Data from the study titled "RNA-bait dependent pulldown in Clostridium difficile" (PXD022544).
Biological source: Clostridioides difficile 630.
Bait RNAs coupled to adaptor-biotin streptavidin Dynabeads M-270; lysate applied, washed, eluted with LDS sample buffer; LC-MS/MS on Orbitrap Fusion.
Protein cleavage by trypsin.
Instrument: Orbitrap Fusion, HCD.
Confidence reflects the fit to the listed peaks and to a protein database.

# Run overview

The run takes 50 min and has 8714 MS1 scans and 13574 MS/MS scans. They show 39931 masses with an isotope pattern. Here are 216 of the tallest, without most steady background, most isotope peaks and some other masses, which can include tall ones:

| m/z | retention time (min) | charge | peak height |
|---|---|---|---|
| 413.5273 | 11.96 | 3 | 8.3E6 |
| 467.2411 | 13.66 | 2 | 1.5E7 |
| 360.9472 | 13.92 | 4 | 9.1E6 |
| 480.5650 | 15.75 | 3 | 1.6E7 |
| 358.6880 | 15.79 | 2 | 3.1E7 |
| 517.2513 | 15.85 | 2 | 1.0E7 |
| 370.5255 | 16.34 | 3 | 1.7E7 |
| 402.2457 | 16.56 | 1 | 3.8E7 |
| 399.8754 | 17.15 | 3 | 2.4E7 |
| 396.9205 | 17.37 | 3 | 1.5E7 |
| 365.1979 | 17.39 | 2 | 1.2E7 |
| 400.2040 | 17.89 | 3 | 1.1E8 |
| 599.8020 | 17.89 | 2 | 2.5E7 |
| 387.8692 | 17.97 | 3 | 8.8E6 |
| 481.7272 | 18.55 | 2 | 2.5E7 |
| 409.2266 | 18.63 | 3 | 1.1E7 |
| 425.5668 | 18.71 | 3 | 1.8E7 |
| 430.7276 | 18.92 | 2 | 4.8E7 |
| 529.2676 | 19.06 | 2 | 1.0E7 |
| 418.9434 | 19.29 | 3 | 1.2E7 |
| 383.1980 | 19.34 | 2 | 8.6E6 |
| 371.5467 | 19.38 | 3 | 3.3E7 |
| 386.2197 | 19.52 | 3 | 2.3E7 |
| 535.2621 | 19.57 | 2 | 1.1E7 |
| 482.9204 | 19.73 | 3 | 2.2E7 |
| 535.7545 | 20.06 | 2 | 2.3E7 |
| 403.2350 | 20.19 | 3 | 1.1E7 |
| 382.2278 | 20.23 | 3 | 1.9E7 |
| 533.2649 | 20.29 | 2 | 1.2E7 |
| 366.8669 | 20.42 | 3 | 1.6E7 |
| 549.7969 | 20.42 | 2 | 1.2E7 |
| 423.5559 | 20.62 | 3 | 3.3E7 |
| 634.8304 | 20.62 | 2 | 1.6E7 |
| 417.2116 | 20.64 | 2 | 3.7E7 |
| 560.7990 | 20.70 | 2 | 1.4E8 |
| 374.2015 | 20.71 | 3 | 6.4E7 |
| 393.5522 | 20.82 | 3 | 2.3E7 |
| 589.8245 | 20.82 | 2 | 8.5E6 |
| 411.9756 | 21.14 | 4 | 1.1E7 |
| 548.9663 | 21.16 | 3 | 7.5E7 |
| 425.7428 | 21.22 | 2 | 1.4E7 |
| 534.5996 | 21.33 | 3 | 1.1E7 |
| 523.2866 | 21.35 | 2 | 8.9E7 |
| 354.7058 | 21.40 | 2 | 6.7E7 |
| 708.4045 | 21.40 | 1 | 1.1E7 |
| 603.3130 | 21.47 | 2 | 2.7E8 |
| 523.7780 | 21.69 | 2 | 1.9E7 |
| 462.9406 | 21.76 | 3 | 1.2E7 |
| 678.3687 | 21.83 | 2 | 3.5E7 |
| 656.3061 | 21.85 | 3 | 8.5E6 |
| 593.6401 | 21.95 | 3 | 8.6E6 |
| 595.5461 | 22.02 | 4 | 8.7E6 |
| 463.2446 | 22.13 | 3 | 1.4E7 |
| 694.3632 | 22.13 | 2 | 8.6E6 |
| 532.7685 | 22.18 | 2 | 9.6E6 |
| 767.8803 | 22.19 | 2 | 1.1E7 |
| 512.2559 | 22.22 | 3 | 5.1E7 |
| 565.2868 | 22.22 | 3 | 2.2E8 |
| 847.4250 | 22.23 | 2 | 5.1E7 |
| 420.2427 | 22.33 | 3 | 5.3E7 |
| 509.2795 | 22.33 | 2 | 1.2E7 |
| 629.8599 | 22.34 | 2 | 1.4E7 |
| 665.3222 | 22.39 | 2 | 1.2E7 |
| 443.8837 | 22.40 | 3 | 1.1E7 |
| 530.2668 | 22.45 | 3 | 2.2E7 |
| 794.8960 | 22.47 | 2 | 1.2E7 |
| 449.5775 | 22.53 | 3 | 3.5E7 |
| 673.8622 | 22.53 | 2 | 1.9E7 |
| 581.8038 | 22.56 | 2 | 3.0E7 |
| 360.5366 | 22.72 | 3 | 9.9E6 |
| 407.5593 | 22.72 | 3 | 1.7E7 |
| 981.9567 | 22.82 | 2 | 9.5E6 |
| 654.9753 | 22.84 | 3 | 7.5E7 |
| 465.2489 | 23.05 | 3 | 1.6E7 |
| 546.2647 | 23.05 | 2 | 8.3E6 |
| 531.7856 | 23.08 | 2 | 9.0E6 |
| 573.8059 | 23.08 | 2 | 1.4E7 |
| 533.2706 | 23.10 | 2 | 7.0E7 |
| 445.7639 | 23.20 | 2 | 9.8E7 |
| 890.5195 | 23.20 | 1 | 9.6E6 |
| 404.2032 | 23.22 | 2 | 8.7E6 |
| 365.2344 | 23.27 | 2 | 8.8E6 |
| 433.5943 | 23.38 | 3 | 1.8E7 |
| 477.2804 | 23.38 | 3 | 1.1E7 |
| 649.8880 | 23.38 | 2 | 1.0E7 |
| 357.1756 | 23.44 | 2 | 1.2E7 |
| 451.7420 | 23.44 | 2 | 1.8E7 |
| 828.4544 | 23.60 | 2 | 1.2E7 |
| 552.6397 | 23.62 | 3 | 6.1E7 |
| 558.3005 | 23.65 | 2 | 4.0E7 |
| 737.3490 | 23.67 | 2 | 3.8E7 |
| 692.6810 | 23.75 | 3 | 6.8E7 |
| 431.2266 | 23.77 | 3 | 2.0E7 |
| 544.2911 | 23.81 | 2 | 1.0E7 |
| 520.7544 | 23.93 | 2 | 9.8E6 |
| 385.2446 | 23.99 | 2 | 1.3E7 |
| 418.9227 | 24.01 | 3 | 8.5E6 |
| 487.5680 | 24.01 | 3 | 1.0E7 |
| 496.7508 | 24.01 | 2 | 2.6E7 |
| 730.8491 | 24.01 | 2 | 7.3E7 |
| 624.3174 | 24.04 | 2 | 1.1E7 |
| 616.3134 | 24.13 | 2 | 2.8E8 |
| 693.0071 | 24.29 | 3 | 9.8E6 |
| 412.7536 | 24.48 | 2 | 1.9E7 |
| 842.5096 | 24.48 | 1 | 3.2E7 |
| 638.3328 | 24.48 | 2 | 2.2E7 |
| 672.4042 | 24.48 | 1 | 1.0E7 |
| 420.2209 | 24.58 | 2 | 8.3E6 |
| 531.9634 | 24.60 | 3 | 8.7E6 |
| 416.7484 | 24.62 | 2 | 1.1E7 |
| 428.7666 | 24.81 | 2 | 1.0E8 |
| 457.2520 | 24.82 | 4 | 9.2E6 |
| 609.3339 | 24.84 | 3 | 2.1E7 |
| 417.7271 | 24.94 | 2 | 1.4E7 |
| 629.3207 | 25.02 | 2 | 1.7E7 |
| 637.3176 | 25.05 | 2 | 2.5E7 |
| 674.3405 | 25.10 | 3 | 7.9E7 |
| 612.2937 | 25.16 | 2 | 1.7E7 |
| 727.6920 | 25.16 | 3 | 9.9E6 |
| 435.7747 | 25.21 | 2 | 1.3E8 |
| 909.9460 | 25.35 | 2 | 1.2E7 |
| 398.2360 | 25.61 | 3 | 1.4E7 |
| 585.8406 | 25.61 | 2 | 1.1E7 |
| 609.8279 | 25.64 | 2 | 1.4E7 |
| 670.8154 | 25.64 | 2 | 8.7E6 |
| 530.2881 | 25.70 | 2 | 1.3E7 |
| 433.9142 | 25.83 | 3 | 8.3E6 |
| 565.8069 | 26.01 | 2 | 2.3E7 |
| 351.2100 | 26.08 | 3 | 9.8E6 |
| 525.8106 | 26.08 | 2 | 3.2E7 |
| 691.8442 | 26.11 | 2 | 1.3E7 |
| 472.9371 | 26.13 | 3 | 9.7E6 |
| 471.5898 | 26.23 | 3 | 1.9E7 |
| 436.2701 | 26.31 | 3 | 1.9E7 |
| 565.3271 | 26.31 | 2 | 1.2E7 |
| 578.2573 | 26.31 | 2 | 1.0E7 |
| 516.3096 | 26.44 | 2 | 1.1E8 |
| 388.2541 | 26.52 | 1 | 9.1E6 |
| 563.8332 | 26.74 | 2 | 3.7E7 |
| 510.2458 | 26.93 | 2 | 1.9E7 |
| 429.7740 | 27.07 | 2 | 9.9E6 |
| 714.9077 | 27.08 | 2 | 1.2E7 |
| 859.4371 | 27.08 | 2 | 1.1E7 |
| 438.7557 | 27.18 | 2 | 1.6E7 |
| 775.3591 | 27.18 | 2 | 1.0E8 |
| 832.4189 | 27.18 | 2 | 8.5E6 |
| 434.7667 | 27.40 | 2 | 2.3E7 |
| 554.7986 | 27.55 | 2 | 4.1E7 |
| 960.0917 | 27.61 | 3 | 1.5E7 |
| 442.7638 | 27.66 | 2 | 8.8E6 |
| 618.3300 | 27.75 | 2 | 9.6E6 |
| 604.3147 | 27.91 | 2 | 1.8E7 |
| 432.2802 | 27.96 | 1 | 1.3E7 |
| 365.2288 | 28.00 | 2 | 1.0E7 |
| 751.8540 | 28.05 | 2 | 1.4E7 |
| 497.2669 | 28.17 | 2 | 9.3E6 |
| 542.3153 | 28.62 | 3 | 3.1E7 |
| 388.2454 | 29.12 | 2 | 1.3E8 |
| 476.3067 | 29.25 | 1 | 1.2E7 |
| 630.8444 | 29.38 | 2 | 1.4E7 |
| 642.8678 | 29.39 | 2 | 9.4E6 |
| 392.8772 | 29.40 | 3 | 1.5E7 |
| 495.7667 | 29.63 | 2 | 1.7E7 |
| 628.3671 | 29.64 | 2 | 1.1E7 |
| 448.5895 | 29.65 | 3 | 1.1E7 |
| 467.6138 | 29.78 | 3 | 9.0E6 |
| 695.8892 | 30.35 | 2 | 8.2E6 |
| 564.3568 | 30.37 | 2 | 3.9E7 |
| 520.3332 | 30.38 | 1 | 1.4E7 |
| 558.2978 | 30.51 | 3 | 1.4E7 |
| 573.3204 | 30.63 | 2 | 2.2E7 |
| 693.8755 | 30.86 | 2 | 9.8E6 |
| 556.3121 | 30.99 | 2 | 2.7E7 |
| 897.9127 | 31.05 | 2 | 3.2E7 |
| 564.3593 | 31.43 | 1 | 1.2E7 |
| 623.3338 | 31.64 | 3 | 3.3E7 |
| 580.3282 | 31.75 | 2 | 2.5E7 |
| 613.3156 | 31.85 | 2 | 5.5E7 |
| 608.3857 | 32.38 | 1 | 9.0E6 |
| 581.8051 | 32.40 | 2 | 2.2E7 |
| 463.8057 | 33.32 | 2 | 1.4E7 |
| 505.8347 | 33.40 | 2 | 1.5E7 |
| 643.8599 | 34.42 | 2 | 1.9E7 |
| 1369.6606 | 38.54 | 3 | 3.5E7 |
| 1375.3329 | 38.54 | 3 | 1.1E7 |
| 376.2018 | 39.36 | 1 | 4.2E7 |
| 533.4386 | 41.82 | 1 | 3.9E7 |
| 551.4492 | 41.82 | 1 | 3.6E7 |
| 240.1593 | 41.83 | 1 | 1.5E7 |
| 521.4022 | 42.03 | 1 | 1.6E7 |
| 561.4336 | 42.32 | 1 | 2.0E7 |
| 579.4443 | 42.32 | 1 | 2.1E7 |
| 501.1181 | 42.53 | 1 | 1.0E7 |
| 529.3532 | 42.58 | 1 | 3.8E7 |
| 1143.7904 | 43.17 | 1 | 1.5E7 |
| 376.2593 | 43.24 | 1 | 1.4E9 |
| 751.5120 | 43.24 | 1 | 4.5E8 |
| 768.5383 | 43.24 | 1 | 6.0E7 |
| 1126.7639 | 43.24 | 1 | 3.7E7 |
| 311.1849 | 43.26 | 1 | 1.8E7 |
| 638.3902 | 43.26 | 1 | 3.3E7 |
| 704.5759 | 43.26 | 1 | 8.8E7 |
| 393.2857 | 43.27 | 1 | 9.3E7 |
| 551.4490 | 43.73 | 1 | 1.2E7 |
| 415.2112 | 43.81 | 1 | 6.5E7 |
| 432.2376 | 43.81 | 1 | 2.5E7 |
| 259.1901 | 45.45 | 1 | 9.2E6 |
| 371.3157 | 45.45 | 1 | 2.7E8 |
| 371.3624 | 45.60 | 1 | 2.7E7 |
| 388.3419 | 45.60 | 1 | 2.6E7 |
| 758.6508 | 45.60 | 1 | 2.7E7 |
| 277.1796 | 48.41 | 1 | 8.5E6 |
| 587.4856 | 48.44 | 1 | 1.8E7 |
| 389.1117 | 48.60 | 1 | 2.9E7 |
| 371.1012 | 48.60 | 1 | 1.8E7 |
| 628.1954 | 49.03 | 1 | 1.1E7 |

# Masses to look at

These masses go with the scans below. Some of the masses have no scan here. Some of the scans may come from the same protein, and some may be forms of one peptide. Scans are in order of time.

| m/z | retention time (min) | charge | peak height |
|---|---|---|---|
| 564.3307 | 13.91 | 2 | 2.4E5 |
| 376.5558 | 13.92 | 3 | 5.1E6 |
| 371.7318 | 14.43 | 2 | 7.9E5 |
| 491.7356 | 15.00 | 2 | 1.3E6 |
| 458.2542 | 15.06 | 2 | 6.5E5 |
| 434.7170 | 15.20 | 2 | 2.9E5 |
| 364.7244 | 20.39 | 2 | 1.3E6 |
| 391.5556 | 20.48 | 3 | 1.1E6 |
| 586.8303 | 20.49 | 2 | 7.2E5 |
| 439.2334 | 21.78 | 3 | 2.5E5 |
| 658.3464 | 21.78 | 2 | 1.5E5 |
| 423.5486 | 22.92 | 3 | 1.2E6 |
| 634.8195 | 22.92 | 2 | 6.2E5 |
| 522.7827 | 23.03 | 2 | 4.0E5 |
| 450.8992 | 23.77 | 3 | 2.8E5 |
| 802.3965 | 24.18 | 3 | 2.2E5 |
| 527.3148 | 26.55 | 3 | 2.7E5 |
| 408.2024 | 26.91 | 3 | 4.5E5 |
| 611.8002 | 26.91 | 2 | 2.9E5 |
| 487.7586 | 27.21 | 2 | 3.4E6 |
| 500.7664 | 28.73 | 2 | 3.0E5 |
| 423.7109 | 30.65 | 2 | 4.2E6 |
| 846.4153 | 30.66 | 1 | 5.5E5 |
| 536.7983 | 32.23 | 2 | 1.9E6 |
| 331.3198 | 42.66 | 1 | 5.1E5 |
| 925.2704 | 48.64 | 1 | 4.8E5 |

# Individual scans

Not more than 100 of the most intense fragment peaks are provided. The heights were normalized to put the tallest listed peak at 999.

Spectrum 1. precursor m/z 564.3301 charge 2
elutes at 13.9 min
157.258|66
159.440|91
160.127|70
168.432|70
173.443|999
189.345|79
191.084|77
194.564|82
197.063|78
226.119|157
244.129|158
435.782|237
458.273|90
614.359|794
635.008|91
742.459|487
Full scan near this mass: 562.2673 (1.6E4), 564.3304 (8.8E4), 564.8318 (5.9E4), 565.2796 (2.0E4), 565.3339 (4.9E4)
Assignments:
y4	458.27
y6 +GV	614.36
y7 +K	742.46
y8²⁺ +K	435.78
DK internal	244.13
Best match: AADKKGVVSPR, 90%
From: Cell shape-determining protein MreB (mreB2, Q18B05)

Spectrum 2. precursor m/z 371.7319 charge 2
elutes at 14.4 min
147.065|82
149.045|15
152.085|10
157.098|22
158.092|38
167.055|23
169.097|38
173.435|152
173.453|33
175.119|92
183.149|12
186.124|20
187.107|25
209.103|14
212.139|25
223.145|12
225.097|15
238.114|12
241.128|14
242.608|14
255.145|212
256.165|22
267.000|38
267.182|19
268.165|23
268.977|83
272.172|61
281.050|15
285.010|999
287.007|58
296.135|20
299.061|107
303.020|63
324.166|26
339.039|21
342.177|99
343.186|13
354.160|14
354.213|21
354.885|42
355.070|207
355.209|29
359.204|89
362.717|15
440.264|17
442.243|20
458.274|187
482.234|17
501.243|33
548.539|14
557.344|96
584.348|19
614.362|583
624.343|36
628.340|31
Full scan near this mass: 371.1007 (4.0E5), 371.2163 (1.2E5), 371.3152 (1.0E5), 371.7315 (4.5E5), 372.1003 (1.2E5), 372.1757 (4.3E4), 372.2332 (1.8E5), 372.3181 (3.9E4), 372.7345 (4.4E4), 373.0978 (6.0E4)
Assignments:
y1 +R	175.12
y2 +P	272.17
y3 +S	359.20
y4 +V	458.27
y5 +V	557.34
y6 +G	614.36
b2 +KG	186.12
y1-NH3	158.09
y2-NH3	255.15
y3-NH3	342.18
y4-H2O	440.26
b2-NH3	169.10
b3-H2O	267.18
b3-NH3	268.17
GVV internal	256.17
Best match: KGVVSPR, 99%
From: Cell shape-determining protein MreB (mreB2, Q18B05)

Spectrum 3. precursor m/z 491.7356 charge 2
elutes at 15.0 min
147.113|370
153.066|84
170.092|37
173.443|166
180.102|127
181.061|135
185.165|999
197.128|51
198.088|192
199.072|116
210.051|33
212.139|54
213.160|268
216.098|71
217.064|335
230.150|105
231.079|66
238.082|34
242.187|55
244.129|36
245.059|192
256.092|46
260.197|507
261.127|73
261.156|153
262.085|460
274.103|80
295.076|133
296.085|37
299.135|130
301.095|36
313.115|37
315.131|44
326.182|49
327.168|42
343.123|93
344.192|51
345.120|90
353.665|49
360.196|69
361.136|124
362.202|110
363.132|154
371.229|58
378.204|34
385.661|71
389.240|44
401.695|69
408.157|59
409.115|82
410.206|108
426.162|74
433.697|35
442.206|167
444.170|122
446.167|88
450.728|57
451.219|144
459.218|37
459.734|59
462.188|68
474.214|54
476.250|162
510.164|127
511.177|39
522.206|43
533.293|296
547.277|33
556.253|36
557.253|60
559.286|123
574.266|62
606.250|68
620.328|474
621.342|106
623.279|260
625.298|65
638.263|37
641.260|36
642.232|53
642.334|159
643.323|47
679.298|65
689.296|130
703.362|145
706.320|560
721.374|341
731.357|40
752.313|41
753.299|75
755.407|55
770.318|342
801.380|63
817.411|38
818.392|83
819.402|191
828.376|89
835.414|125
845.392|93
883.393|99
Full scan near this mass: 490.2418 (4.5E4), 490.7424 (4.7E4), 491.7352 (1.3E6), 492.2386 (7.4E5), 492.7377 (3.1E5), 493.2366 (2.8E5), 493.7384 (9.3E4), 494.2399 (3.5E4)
Assignments:
y2 +KN	261.16
y3 +T	362.20
y4 +N	476.25
y5 +M[Oxidation]	623.28
y6 +M[Oxidation]	770.32
y6²⁺	385.66
y7 +L	883.39
y7²⁺	442.21
b2 +VL	213.16
b3 +M[Oxidation]	360.20
y2-NH3	244.13
y3-H2O	344.19
y4-NH3	459.22
y5-CH4SO	559.29
y5-NH3	606.25
y6-CH4SO	706.32
y6-H2O	752.31
y6-NH3	753.30
y6-CH4SO²⁺	353.67
y7-CH4SO	819.40
y7-CH4SO²⁺	410.21
y7-NH3²⁺	433.70
a2	185.17
M[Oxidation]NT-H2O internal	345.12
M[Oxidation]NT internal	363.13
LM[Oxidation]M[Oxidation]N internal	522.21
Best match: VLM[Oxidation]M[Oxidation]NTKN, 90%
From: Cell shape-determining protein MreB (mreB2, Q18B05)

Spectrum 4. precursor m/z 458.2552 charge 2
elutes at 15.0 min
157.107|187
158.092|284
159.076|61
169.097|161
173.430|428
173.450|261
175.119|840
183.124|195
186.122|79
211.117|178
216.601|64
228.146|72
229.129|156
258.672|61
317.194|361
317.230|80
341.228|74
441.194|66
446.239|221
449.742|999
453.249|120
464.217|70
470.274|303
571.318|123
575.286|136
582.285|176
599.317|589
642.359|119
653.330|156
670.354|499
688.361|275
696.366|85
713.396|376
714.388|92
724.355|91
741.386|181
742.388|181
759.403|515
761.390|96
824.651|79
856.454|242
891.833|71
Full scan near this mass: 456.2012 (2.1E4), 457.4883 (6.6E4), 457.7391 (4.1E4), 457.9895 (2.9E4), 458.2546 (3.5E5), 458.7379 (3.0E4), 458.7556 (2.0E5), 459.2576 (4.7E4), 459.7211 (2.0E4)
Assignments:
y1 +R	175.12
y3 +AA	317.19
y4 +E	446.24
y5 +E	575.29
y6 +I	688.36
y7 +A	759.40
b2 +RA	228.15
b3 +I	341.23
b4 +E	470.27
b5 +E	599.32
b6 +A	670.35
b7 +A	741.39
y1-H2O	157.11
y1-NH3	158.09
y2-NH3	229.13
y7-NH3	742.39
b2-NH3	211.12
b4-NH3	453.25
b5-NH3	582.29
b6-NH3	653.33
b7-NH3	724.36
a5	571.32
a6	642.36
a7	713.40
precursor-NH3²⁺	449.74
Best match: RAIEEAAR, 99%
From: Cell shape-determining protein MreB (mreB2, Q18B05)

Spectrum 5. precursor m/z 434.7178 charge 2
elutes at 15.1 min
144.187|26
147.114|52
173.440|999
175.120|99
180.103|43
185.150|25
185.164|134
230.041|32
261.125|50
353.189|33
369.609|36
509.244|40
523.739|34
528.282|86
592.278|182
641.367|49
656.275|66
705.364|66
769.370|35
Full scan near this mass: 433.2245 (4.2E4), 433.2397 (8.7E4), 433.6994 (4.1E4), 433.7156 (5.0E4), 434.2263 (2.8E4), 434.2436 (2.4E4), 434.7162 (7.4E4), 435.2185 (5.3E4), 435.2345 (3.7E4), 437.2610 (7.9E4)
Against scan 3, this peptide measures about 114.04 Da lighter. Shifted by that mass: scan 3's y5 to 509.24 (y4 here), y6 to 656.28 (y5 here), y7 to 769.37 (y6 here).
Assignments:
y1 +K	147.11
y4 +M[Oxidation]NT	509.24
y5 +M[Oxidation]	656.28
y6 +L	769.37
y5-CH4SO	592.28
y6-CH4SO	705.36
a2	185.16
Best match: VLM[Oxidation]M[Oxidation]NTK, 99%
From: Cell shape-determining protein MreB (mreB2, Q18B05)

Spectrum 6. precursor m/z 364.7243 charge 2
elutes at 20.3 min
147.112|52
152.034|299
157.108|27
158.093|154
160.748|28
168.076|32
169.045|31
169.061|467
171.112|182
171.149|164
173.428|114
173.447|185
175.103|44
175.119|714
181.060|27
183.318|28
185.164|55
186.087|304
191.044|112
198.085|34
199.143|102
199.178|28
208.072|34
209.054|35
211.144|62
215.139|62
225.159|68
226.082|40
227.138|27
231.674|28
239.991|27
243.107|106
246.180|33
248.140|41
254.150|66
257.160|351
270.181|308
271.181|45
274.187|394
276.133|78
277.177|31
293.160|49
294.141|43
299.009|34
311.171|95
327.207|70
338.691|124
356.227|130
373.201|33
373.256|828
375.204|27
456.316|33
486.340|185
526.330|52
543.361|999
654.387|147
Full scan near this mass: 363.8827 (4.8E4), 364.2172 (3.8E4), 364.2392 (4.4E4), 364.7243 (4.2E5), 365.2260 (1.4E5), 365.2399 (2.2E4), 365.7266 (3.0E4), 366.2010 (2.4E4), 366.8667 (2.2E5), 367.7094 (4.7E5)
Assignments:
y1 +R	175.12
y2 +V	274.19
y3 +V	373.26
y4 +I	486.34
y5 +G	543.36
b2 +GQ	186.09
b3 +G	243.11
y1-H2O	157.11
y2-NH3	257.16
y3-NH3	356.23
y5-NH3	526.33
y6-NH3	654.39
b2-H2O	168.08
b2-NH3	169.06
b3-NH3	226.08
a2	158.09
GI internal	171.11
VV-CO internal	171.15
VV internal	199.14
GIV internal	270.18
Best match: GQGIVVR, 98%
From: Cell shape-determining protein MreB (mreB2, Q18B05)

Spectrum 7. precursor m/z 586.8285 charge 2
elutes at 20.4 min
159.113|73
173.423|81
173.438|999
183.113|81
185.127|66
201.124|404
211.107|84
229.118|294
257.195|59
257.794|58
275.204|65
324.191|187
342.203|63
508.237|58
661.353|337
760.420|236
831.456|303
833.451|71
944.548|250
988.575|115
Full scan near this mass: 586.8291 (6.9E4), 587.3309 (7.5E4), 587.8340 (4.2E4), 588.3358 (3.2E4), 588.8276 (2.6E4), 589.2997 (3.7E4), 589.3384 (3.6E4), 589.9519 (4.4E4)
Assignments:
y2 +KK	275.20
y6	661.35
y7 +V	760.42
y8 +A	831.46
y9 +L	944.55
b2 +EV	229.12
b3 +L	342.20
y2-H2O	257.20
b2-H2O	211.11
b3-H2O	324.19
a2	201.12
LA internal	185.13
Best match: EVLAVGEEAKK, 99%
From: Cell shape-determining protein MreB (mreB2, Q18B05)

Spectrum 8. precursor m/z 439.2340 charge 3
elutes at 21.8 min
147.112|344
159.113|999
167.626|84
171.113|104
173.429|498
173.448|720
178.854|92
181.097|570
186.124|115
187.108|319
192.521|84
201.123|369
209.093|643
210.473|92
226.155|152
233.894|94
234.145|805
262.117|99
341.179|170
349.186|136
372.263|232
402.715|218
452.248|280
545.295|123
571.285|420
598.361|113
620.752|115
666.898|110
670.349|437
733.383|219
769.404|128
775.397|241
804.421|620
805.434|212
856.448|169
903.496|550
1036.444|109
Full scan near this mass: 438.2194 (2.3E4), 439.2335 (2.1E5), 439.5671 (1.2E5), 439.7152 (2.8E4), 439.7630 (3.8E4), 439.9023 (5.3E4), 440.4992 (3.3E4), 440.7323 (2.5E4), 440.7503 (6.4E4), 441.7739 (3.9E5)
Assignments:
y1 +K	147.11
y2 +S	234.15
y6	733.38
y7 +A	804.42
y7²⁺	402.72
y8 +V	903.50
y8²⁺	452.25
y10²⁺ +SV	545.30
b2-H2O	209.09
Best match: EPSVVAIRDDSK, 99%
From: Cell shape-determining protein MreB (mreB2, Q18B05)

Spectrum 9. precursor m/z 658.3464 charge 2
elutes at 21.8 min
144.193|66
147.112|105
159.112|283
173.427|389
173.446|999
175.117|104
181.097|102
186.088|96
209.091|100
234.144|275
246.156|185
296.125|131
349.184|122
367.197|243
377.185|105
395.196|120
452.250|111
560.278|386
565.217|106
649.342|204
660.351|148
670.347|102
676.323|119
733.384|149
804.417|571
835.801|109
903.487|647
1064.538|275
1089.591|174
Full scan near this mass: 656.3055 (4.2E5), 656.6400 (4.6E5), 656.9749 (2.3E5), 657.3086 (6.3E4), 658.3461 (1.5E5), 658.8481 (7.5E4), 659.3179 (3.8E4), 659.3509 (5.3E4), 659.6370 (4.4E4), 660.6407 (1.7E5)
Same neutral mass as scan 8, in a different charge state and at about the same time. The peaks in common include that scan's y1, y2, y6, y7, y8 and y8²⁺.
Assignments:
y1 +K	147.11
y2 +S	234.14
y6	733.38
y6²⁺	367.20
y7 +A	804.42
y8 +V	903.49
y8²⁺	452.25
y10 +SV	1089.59
b2-H2O	209.09
b3-H2O	296.13
b4-H2O	395.20
b10-H2O	1064.54
precursor-H2O²⁺	649.34
Best match: EPSVVAIRDDSK, 99%
From: Cell shape-determining protein MreB (mreB2, Q18B05)

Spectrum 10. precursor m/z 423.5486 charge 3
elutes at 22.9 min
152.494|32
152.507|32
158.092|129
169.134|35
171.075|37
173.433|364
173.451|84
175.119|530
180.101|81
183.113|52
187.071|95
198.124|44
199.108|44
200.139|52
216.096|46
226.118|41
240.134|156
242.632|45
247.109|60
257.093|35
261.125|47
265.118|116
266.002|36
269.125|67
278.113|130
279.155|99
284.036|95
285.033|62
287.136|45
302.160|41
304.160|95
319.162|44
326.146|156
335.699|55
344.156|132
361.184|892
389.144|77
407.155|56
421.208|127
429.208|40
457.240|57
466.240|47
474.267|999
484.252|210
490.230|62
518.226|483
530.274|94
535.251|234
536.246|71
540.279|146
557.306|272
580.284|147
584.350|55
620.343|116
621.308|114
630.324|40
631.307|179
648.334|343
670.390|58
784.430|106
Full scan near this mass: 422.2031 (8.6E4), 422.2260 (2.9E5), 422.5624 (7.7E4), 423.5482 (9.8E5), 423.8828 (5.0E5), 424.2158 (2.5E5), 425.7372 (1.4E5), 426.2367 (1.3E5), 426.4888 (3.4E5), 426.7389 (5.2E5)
Assignments:
y1 +R	175.12
y2 +E	304.16
y3 +G	361.18
y4 +I	474.27
y5 +M[Oxidation]	621.31
b3 +KEY	421.21
b4 +N	535.25
b5 +L	648.33
y1-NH3	158.09
y2-NH3	287.14
y3-NH3	344.16
y4-NH3	457.24
y5-CH4SO	557.31
y6-CH4SO	670.39
y7-CH4SO	784.43
b2-H2O	240.13
b4-NH3	518.23
b5-H2O	630.32
b5-NH3	631.31
a5	620.34
GE internal	187.07
LM[Oxidation] internal	261.13
YN internal	278.11
EYN-H2O internal	389.14
EYN internal	407.16
Best match: KEYNLM[Oxidation]IGER, 99%
From: Cell shape-determining protein MreB (mreB2, Q18B05)

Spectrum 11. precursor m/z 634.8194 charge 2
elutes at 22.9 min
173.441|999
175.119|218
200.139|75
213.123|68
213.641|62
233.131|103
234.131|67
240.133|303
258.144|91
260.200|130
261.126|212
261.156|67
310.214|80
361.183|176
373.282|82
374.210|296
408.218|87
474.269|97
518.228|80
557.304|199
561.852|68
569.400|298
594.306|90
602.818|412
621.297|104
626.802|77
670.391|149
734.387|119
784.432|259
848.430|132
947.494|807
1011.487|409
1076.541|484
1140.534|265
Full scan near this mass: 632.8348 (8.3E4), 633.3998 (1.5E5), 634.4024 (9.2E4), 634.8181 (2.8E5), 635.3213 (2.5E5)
The same neutral mass as scan 10, at another charge and at about the same time. The peaks in common include scan 10's y1, y3, y4 and y5.
Assignments:
y1 +R	175.12
y3 +GE	361.18
y4 +I	474.27
y5 +M[Oxidation]	621.30
y6 +L	734.39
y7 +N	848.43
y8 +Y	1011.49
y9 +E	1140.53
b2 +KE	258.14
y5-CH4SO	557.30
y6-CH4SO	670.39
y7-CH4SO	784.43
y8-CH4SO	947.49
y9-CH4SO	1076.54
b2-H2O	240.13
b4-NH3	518.23
precursor-CH4SO²⁺	602.82
LM[Oxidation]I internal	374.21
Best match: KEYNLM[Oxidation]IGER, 99%
From: Cell shape-determining protein MreB (mreB2, Q18B05)

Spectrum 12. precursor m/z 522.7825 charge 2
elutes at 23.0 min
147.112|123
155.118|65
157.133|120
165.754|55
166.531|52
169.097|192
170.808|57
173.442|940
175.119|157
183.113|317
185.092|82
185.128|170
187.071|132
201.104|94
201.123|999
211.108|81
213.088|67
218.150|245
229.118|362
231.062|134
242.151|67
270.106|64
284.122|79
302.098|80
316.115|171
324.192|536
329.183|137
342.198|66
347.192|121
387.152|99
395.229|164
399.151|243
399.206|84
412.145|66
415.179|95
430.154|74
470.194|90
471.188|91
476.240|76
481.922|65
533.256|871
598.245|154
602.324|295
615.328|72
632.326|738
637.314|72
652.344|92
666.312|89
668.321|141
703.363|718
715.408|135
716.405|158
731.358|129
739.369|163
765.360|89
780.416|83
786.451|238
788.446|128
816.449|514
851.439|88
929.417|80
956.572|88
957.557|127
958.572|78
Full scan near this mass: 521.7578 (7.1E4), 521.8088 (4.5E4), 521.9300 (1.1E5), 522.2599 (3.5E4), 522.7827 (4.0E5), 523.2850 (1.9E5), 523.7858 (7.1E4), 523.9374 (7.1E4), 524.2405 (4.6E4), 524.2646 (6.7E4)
Relative to scan 7, this peptide measures about 128.09 Da lighter. Shared peaks include that scan's b2 and b3. Shifted by that mass: scan 7's y2 to 147.11 (y1 here), y6 to 533.26 (y5 here), y7 to 632.33 (y6 here), y8 to 703.36 (y7 here), y9 to 816.45 (y8 here).
Assignments:
y1 +K	147.11
y2 +A	218.15
y3 +E	347.19
y4 +E	476.24
y5 +G	533.26
y6 +V	632.33
y7 +A	703.36
y8 +L	816.45
b2 +EV	229.12
b3 +L	342.20
y3-H2O	329.18
b2-H2O	211.11
b3-H2O	324.19
b4-H2O	395.23
a2	201.12
LA-CO internal	157.13
LA internal	185.13
GE internal	187.07
GEE internal	316.12
GEEA internal	387.15
VGEE internal	415.18
Best match: EVLAVGEEAK, 99%
From: Cell shape-determining protein MreB (mreB2, Q18B05)

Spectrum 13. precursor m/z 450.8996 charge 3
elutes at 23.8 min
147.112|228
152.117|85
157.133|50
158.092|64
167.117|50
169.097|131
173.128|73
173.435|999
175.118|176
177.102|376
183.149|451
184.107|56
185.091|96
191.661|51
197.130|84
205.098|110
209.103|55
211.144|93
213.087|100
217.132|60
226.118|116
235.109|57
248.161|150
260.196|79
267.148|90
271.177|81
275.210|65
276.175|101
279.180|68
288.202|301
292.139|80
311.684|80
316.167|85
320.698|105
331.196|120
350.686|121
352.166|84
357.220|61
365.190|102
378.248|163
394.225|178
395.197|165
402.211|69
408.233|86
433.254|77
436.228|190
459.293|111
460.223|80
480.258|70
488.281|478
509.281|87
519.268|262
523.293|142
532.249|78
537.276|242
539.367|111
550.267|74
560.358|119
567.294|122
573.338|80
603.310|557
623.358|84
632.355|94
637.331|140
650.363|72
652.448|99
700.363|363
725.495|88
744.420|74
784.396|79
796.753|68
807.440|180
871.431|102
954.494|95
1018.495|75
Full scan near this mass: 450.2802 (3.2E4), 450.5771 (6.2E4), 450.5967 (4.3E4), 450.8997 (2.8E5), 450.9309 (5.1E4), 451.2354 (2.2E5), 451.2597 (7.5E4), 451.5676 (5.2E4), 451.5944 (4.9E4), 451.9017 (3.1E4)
Assignments:
y1 +K	147.11
y2 +T	248.16
y3 +M[Oxidation]	395.20
y4 +K	523.29
y5 +N	637.33
y6 +F	784.40
y7 +S	871.43
y7²⁺	436.23
y8 +F	1018.50
b4	480.26
b5 +S	567.29
y3-CH4SO	331.20
y4-CH4SO	459.29
b2-NH3	169.10
b3-NH3	316.17
b3-H2O²⁺	158.09
b5-NH3	550.27
Best match: KGFFSFNKM[Oxidation]TK, 99%
From: Cell shape-determining protein MreB (mreB2, Q18B05)
Likely co-fragmented peptide: AGVHATIPDAEIR, charge 3, m/z 450.58; its peaks: y1 175.12, y2 288.20, b4 365.19, y4 488.28, b6 537.28, y5 603.31, b7 650.36, y6 700.36

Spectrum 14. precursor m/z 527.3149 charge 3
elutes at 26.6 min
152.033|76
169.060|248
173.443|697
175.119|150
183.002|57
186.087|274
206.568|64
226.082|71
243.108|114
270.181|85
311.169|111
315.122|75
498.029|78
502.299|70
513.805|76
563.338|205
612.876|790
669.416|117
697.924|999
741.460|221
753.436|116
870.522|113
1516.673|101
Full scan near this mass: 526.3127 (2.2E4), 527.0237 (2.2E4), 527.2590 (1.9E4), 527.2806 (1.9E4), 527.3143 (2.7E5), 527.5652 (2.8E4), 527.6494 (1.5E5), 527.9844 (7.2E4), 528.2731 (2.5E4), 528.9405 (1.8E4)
Relative to scan 6, the neutral mass is about 851.49 Da heavier. Shared peaks include that scan's b2, b3 and y1.
Assignments:
y1 +R	175.12
y7	741.46
y9²⁺ +RE	513.81
y10²⁺ +V	563.34
y11²⁺ +V	612.88
y12²⁺ +I	669.42
y13²⁺ +G	697.92
b2 +GQ	186.09
b3 +G	243.11
y14-NH3²⁺	753.44
b2-NH3	169.06
b3-NH3	226.08
GIV internal	270.18
Best match: GQGIVVREPSVVAIR, 99%
From: Cell shape-determining protein MreB (mreB2, Q18B05)

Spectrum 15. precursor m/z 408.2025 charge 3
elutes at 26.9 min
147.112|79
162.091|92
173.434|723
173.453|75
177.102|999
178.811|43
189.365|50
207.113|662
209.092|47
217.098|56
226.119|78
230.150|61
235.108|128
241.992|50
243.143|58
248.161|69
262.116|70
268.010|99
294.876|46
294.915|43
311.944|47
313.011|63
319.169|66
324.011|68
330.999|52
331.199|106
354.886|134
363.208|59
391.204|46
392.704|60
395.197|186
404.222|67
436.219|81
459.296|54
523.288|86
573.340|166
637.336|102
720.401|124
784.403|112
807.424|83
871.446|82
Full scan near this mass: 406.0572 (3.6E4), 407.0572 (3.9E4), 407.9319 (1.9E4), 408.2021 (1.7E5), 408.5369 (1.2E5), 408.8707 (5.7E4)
Relative to scan 13, this peptide measures about 128.09 Da lighter. Recurring here: scan 13's y1, y2, y3, y4, y5, y6, y7 and y7²⁺.
Assignments:
y1 +K	147.11
y2 +T	248.16
y3 +M[Oxidation]	395.20
y4 +K	523.29
y5 +N	637.34
y5²⁺	319.17
y6 +F	784.40
y6²⁺	392.70
y7 +S	871.45
y7²⁺	436.22
y2-H2O	230.15
y3-CH4SO	331.20
y6-CH4SO	720.40
y7-CH4SO²⁺	404.22
a2	177.10
Best match: GFFSFNKM[Oxidation]TK, 99%
From: Cell shape-determining protein MreB (mreB2, Q18B05)

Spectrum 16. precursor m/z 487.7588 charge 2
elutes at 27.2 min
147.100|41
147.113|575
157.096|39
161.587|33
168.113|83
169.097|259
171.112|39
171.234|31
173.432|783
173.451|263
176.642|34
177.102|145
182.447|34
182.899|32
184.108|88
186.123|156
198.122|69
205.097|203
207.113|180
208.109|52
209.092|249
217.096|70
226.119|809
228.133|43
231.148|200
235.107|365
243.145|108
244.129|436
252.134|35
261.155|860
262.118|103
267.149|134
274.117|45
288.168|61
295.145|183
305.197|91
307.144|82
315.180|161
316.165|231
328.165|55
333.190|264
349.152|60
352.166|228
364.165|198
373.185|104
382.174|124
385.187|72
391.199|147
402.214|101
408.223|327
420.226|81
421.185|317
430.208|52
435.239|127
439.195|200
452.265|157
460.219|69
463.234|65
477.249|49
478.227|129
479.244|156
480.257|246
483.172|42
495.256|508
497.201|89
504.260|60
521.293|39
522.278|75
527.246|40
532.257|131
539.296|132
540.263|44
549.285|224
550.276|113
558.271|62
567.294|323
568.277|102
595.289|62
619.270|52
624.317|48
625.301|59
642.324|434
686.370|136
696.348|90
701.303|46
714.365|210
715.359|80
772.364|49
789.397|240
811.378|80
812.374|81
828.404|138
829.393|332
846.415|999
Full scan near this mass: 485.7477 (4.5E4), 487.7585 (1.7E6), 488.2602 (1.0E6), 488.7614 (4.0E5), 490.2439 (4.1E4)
Against scan 13, this peptide measures about 376.17 Da lighter. Shared peaks include that scan's b4, b5 and y1. Moved by the same mass: scan 13's y5 to 261.16 (y2 here), y6 to 408.22 (y3 here), y7 to 495.26 (y4 here), y8 to 642.32 (y5 here).
Assignments:
y1 +K	147.11
y2 +N	261.16
y3 +F	408.22
y4 +S	495.26
y5 +F	642.32
y6 +F	789.40
y7 +G	846.42
b2 +KG	186.12
b3 +F	333.19
b4 +F	480.26
b5 +S	567.29
b6 +F	714.37
b7 +N	828.40
y2-H2O	243.15
y2-NH3	244.13
y3-NH3	391.20
y4-H2O	477.25
y4-NH3	478.23
y5-H2O	624.32
y5-NH3	625.30
y6-NH3	772.36
y7-NH3	829.39
b2-H2O	168.11
b2-NH3	169.10
b3-H2O	315.18
b3-NH3	316.17
b4-NH3	463.23
b5-H2O	549.29
b6-H2O	696.35
b7-NH3	811.38
a3	305.20
a4	452.27
a5	539.30
a6	686.37
precursor-NH3²⁺	479.24
GF-CO internal	177.10
GF internal	205.10
FS-CO internal	207.11
FS-H2O internal	217.10
FS internal	235.11
FN internal	262.12
FF-CO internal	267.15
FF internal	295.15
SFN internal	349.15
GFF internal	352.17
FFS-H2O internal	364.17
FFS internal	382.17
GFFS internal	439.20
b7-NH3 M+1	812.37
Best match: KGFFSFNK, 99%
From: Cell shape-determining protein MreB (mreB2, Q18B05)

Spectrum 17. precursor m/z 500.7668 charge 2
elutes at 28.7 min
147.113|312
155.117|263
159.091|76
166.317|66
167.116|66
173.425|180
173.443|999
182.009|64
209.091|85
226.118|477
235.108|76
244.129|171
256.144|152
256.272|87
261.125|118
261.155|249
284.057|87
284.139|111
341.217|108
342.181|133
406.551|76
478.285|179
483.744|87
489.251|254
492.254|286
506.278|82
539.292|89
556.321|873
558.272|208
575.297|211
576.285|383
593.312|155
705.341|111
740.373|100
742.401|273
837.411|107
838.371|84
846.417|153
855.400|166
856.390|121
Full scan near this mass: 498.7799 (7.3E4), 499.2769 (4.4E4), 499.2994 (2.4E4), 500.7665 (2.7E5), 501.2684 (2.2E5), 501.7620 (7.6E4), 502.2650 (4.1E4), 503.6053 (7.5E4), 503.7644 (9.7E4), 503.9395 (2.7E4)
Compared with scan 16, the neutral mass is about 26.02 Da heavier. Shared peaks include that scan's y1, y2 and y7. Shifted by that mass: that scan's b4 to 506.28, b5 to 593.31, b6 to 740.37.
Assignments:
y1 +K	147.11
y2 +N	261.16
y7	846.42
b1 +[Delta:H(2)C(2)]-K	155.12
b4 +GFF	506.28
b5 +S	593.31
b6 +F	740.37
y2-NH3	244.13
b3-NH3	342.18
b4-NH3	489.25
b5-H2O	575.30
b5-NH3	576.29
precursor-NH3²⁺	492.25
Best match: [Delta:H(2)C(2)]-KGFFSFNK, 90%
From: Cell shape-determining protein MreB (mreB2, Q18B05)

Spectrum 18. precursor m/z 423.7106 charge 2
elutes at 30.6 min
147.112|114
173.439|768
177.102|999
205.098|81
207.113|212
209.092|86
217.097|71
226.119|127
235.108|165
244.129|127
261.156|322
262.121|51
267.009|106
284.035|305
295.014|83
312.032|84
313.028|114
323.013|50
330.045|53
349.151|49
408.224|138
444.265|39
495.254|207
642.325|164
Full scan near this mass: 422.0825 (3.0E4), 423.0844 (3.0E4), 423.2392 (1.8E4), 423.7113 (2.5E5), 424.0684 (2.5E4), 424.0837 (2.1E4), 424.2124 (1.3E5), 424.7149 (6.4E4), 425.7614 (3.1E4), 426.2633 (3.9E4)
Against scan 16, the neutral mass is about 128.10 Da lighter. Recurring here: scan 16's y1, y2, y3, y4 and y5. Moved by the same mass: that scan's b3 to 205.10 (b2 here).
Assignments:
y1 +K	147.11
y2 +N	261.16
y3 +F	408.22
y4 +S	495.25
y5 +F	642.33
b2 +GF	205.10
y2-NH3	244.13
a2	177.10
FS-CO internal	207.11
FS-H2O internal	217.10
FS internal	235.11
FN internal	262.12
SFN internal	349.15
Best match: GFFSFNK, 99%
From: Cell shape-determining protein MreB (mreB2, Q18B05)

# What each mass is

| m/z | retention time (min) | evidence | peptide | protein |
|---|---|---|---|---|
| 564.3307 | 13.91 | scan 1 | AADKKGVVSPR | mreB2 |
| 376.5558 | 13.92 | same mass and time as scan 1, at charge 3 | AADKKGVVSPR | mreB2 |
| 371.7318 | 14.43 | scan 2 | KGVVSPR | mreB2 |
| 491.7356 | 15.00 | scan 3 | VLM[Oxidation]M[Oxidation]NTKN | mreB2 |
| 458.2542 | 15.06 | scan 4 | RAIEEAAR | mreB2 |
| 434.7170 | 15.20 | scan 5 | VLM[Oxidation]M[Oxidation]NTK | mreB2 |
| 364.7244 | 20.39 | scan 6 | GQGIVVR | mreB2 |
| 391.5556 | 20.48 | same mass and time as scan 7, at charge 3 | EVLAVGEEAKK | mreB2 |
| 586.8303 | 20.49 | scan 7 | EVLAVGEEAKK | mreB2 |
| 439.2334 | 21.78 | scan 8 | EPSVVAIRDDSK | mreB2 |
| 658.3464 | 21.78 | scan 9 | EPSVVAIRDDSK | mreB2 |
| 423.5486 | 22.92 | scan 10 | KEYNLM[Oxidation]IGER | mreB2 |
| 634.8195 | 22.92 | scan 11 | KEYNLM[Oxidation]IGER | mreB2 |
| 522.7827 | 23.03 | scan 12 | EVLAVGEEAK | mreB2 |
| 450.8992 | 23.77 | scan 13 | KGFFSFNKM[Oxidation]TK | mreB2 |
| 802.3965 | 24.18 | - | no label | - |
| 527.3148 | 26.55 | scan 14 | GQGIVVREPSVVAIR | mreB2 |
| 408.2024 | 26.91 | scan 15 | GFFSFNKM[Oxidation]TK | mreB2 |
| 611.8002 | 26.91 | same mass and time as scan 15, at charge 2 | GFFSFNKM[Oxidation]TK | mreB2 |
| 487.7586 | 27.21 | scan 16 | KGFFSFNK | mreB2 |
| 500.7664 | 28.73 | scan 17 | [Delta:H(2)C(2)]-KGFFSFNK | mreB2 |
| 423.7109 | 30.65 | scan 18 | GFFSFNK | mreB2 |
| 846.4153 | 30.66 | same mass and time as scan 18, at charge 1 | GFFSFNK | mreB2 |
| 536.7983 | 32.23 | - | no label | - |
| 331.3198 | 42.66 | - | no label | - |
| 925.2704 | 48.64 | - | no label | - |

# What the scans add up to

- Scans 1, 2, 3, 4, 5, 6, 7, 8, 9, 10, 11, 12, 13, 14, 15, 16, 17 and 18: 15 peptides of Cell shape-determining protein MreB (mreB2, Q18B05). These scans cover residues 10-20, 37-66, 103-113, 128-135, 208-217 and 346-353 of its 353 residues.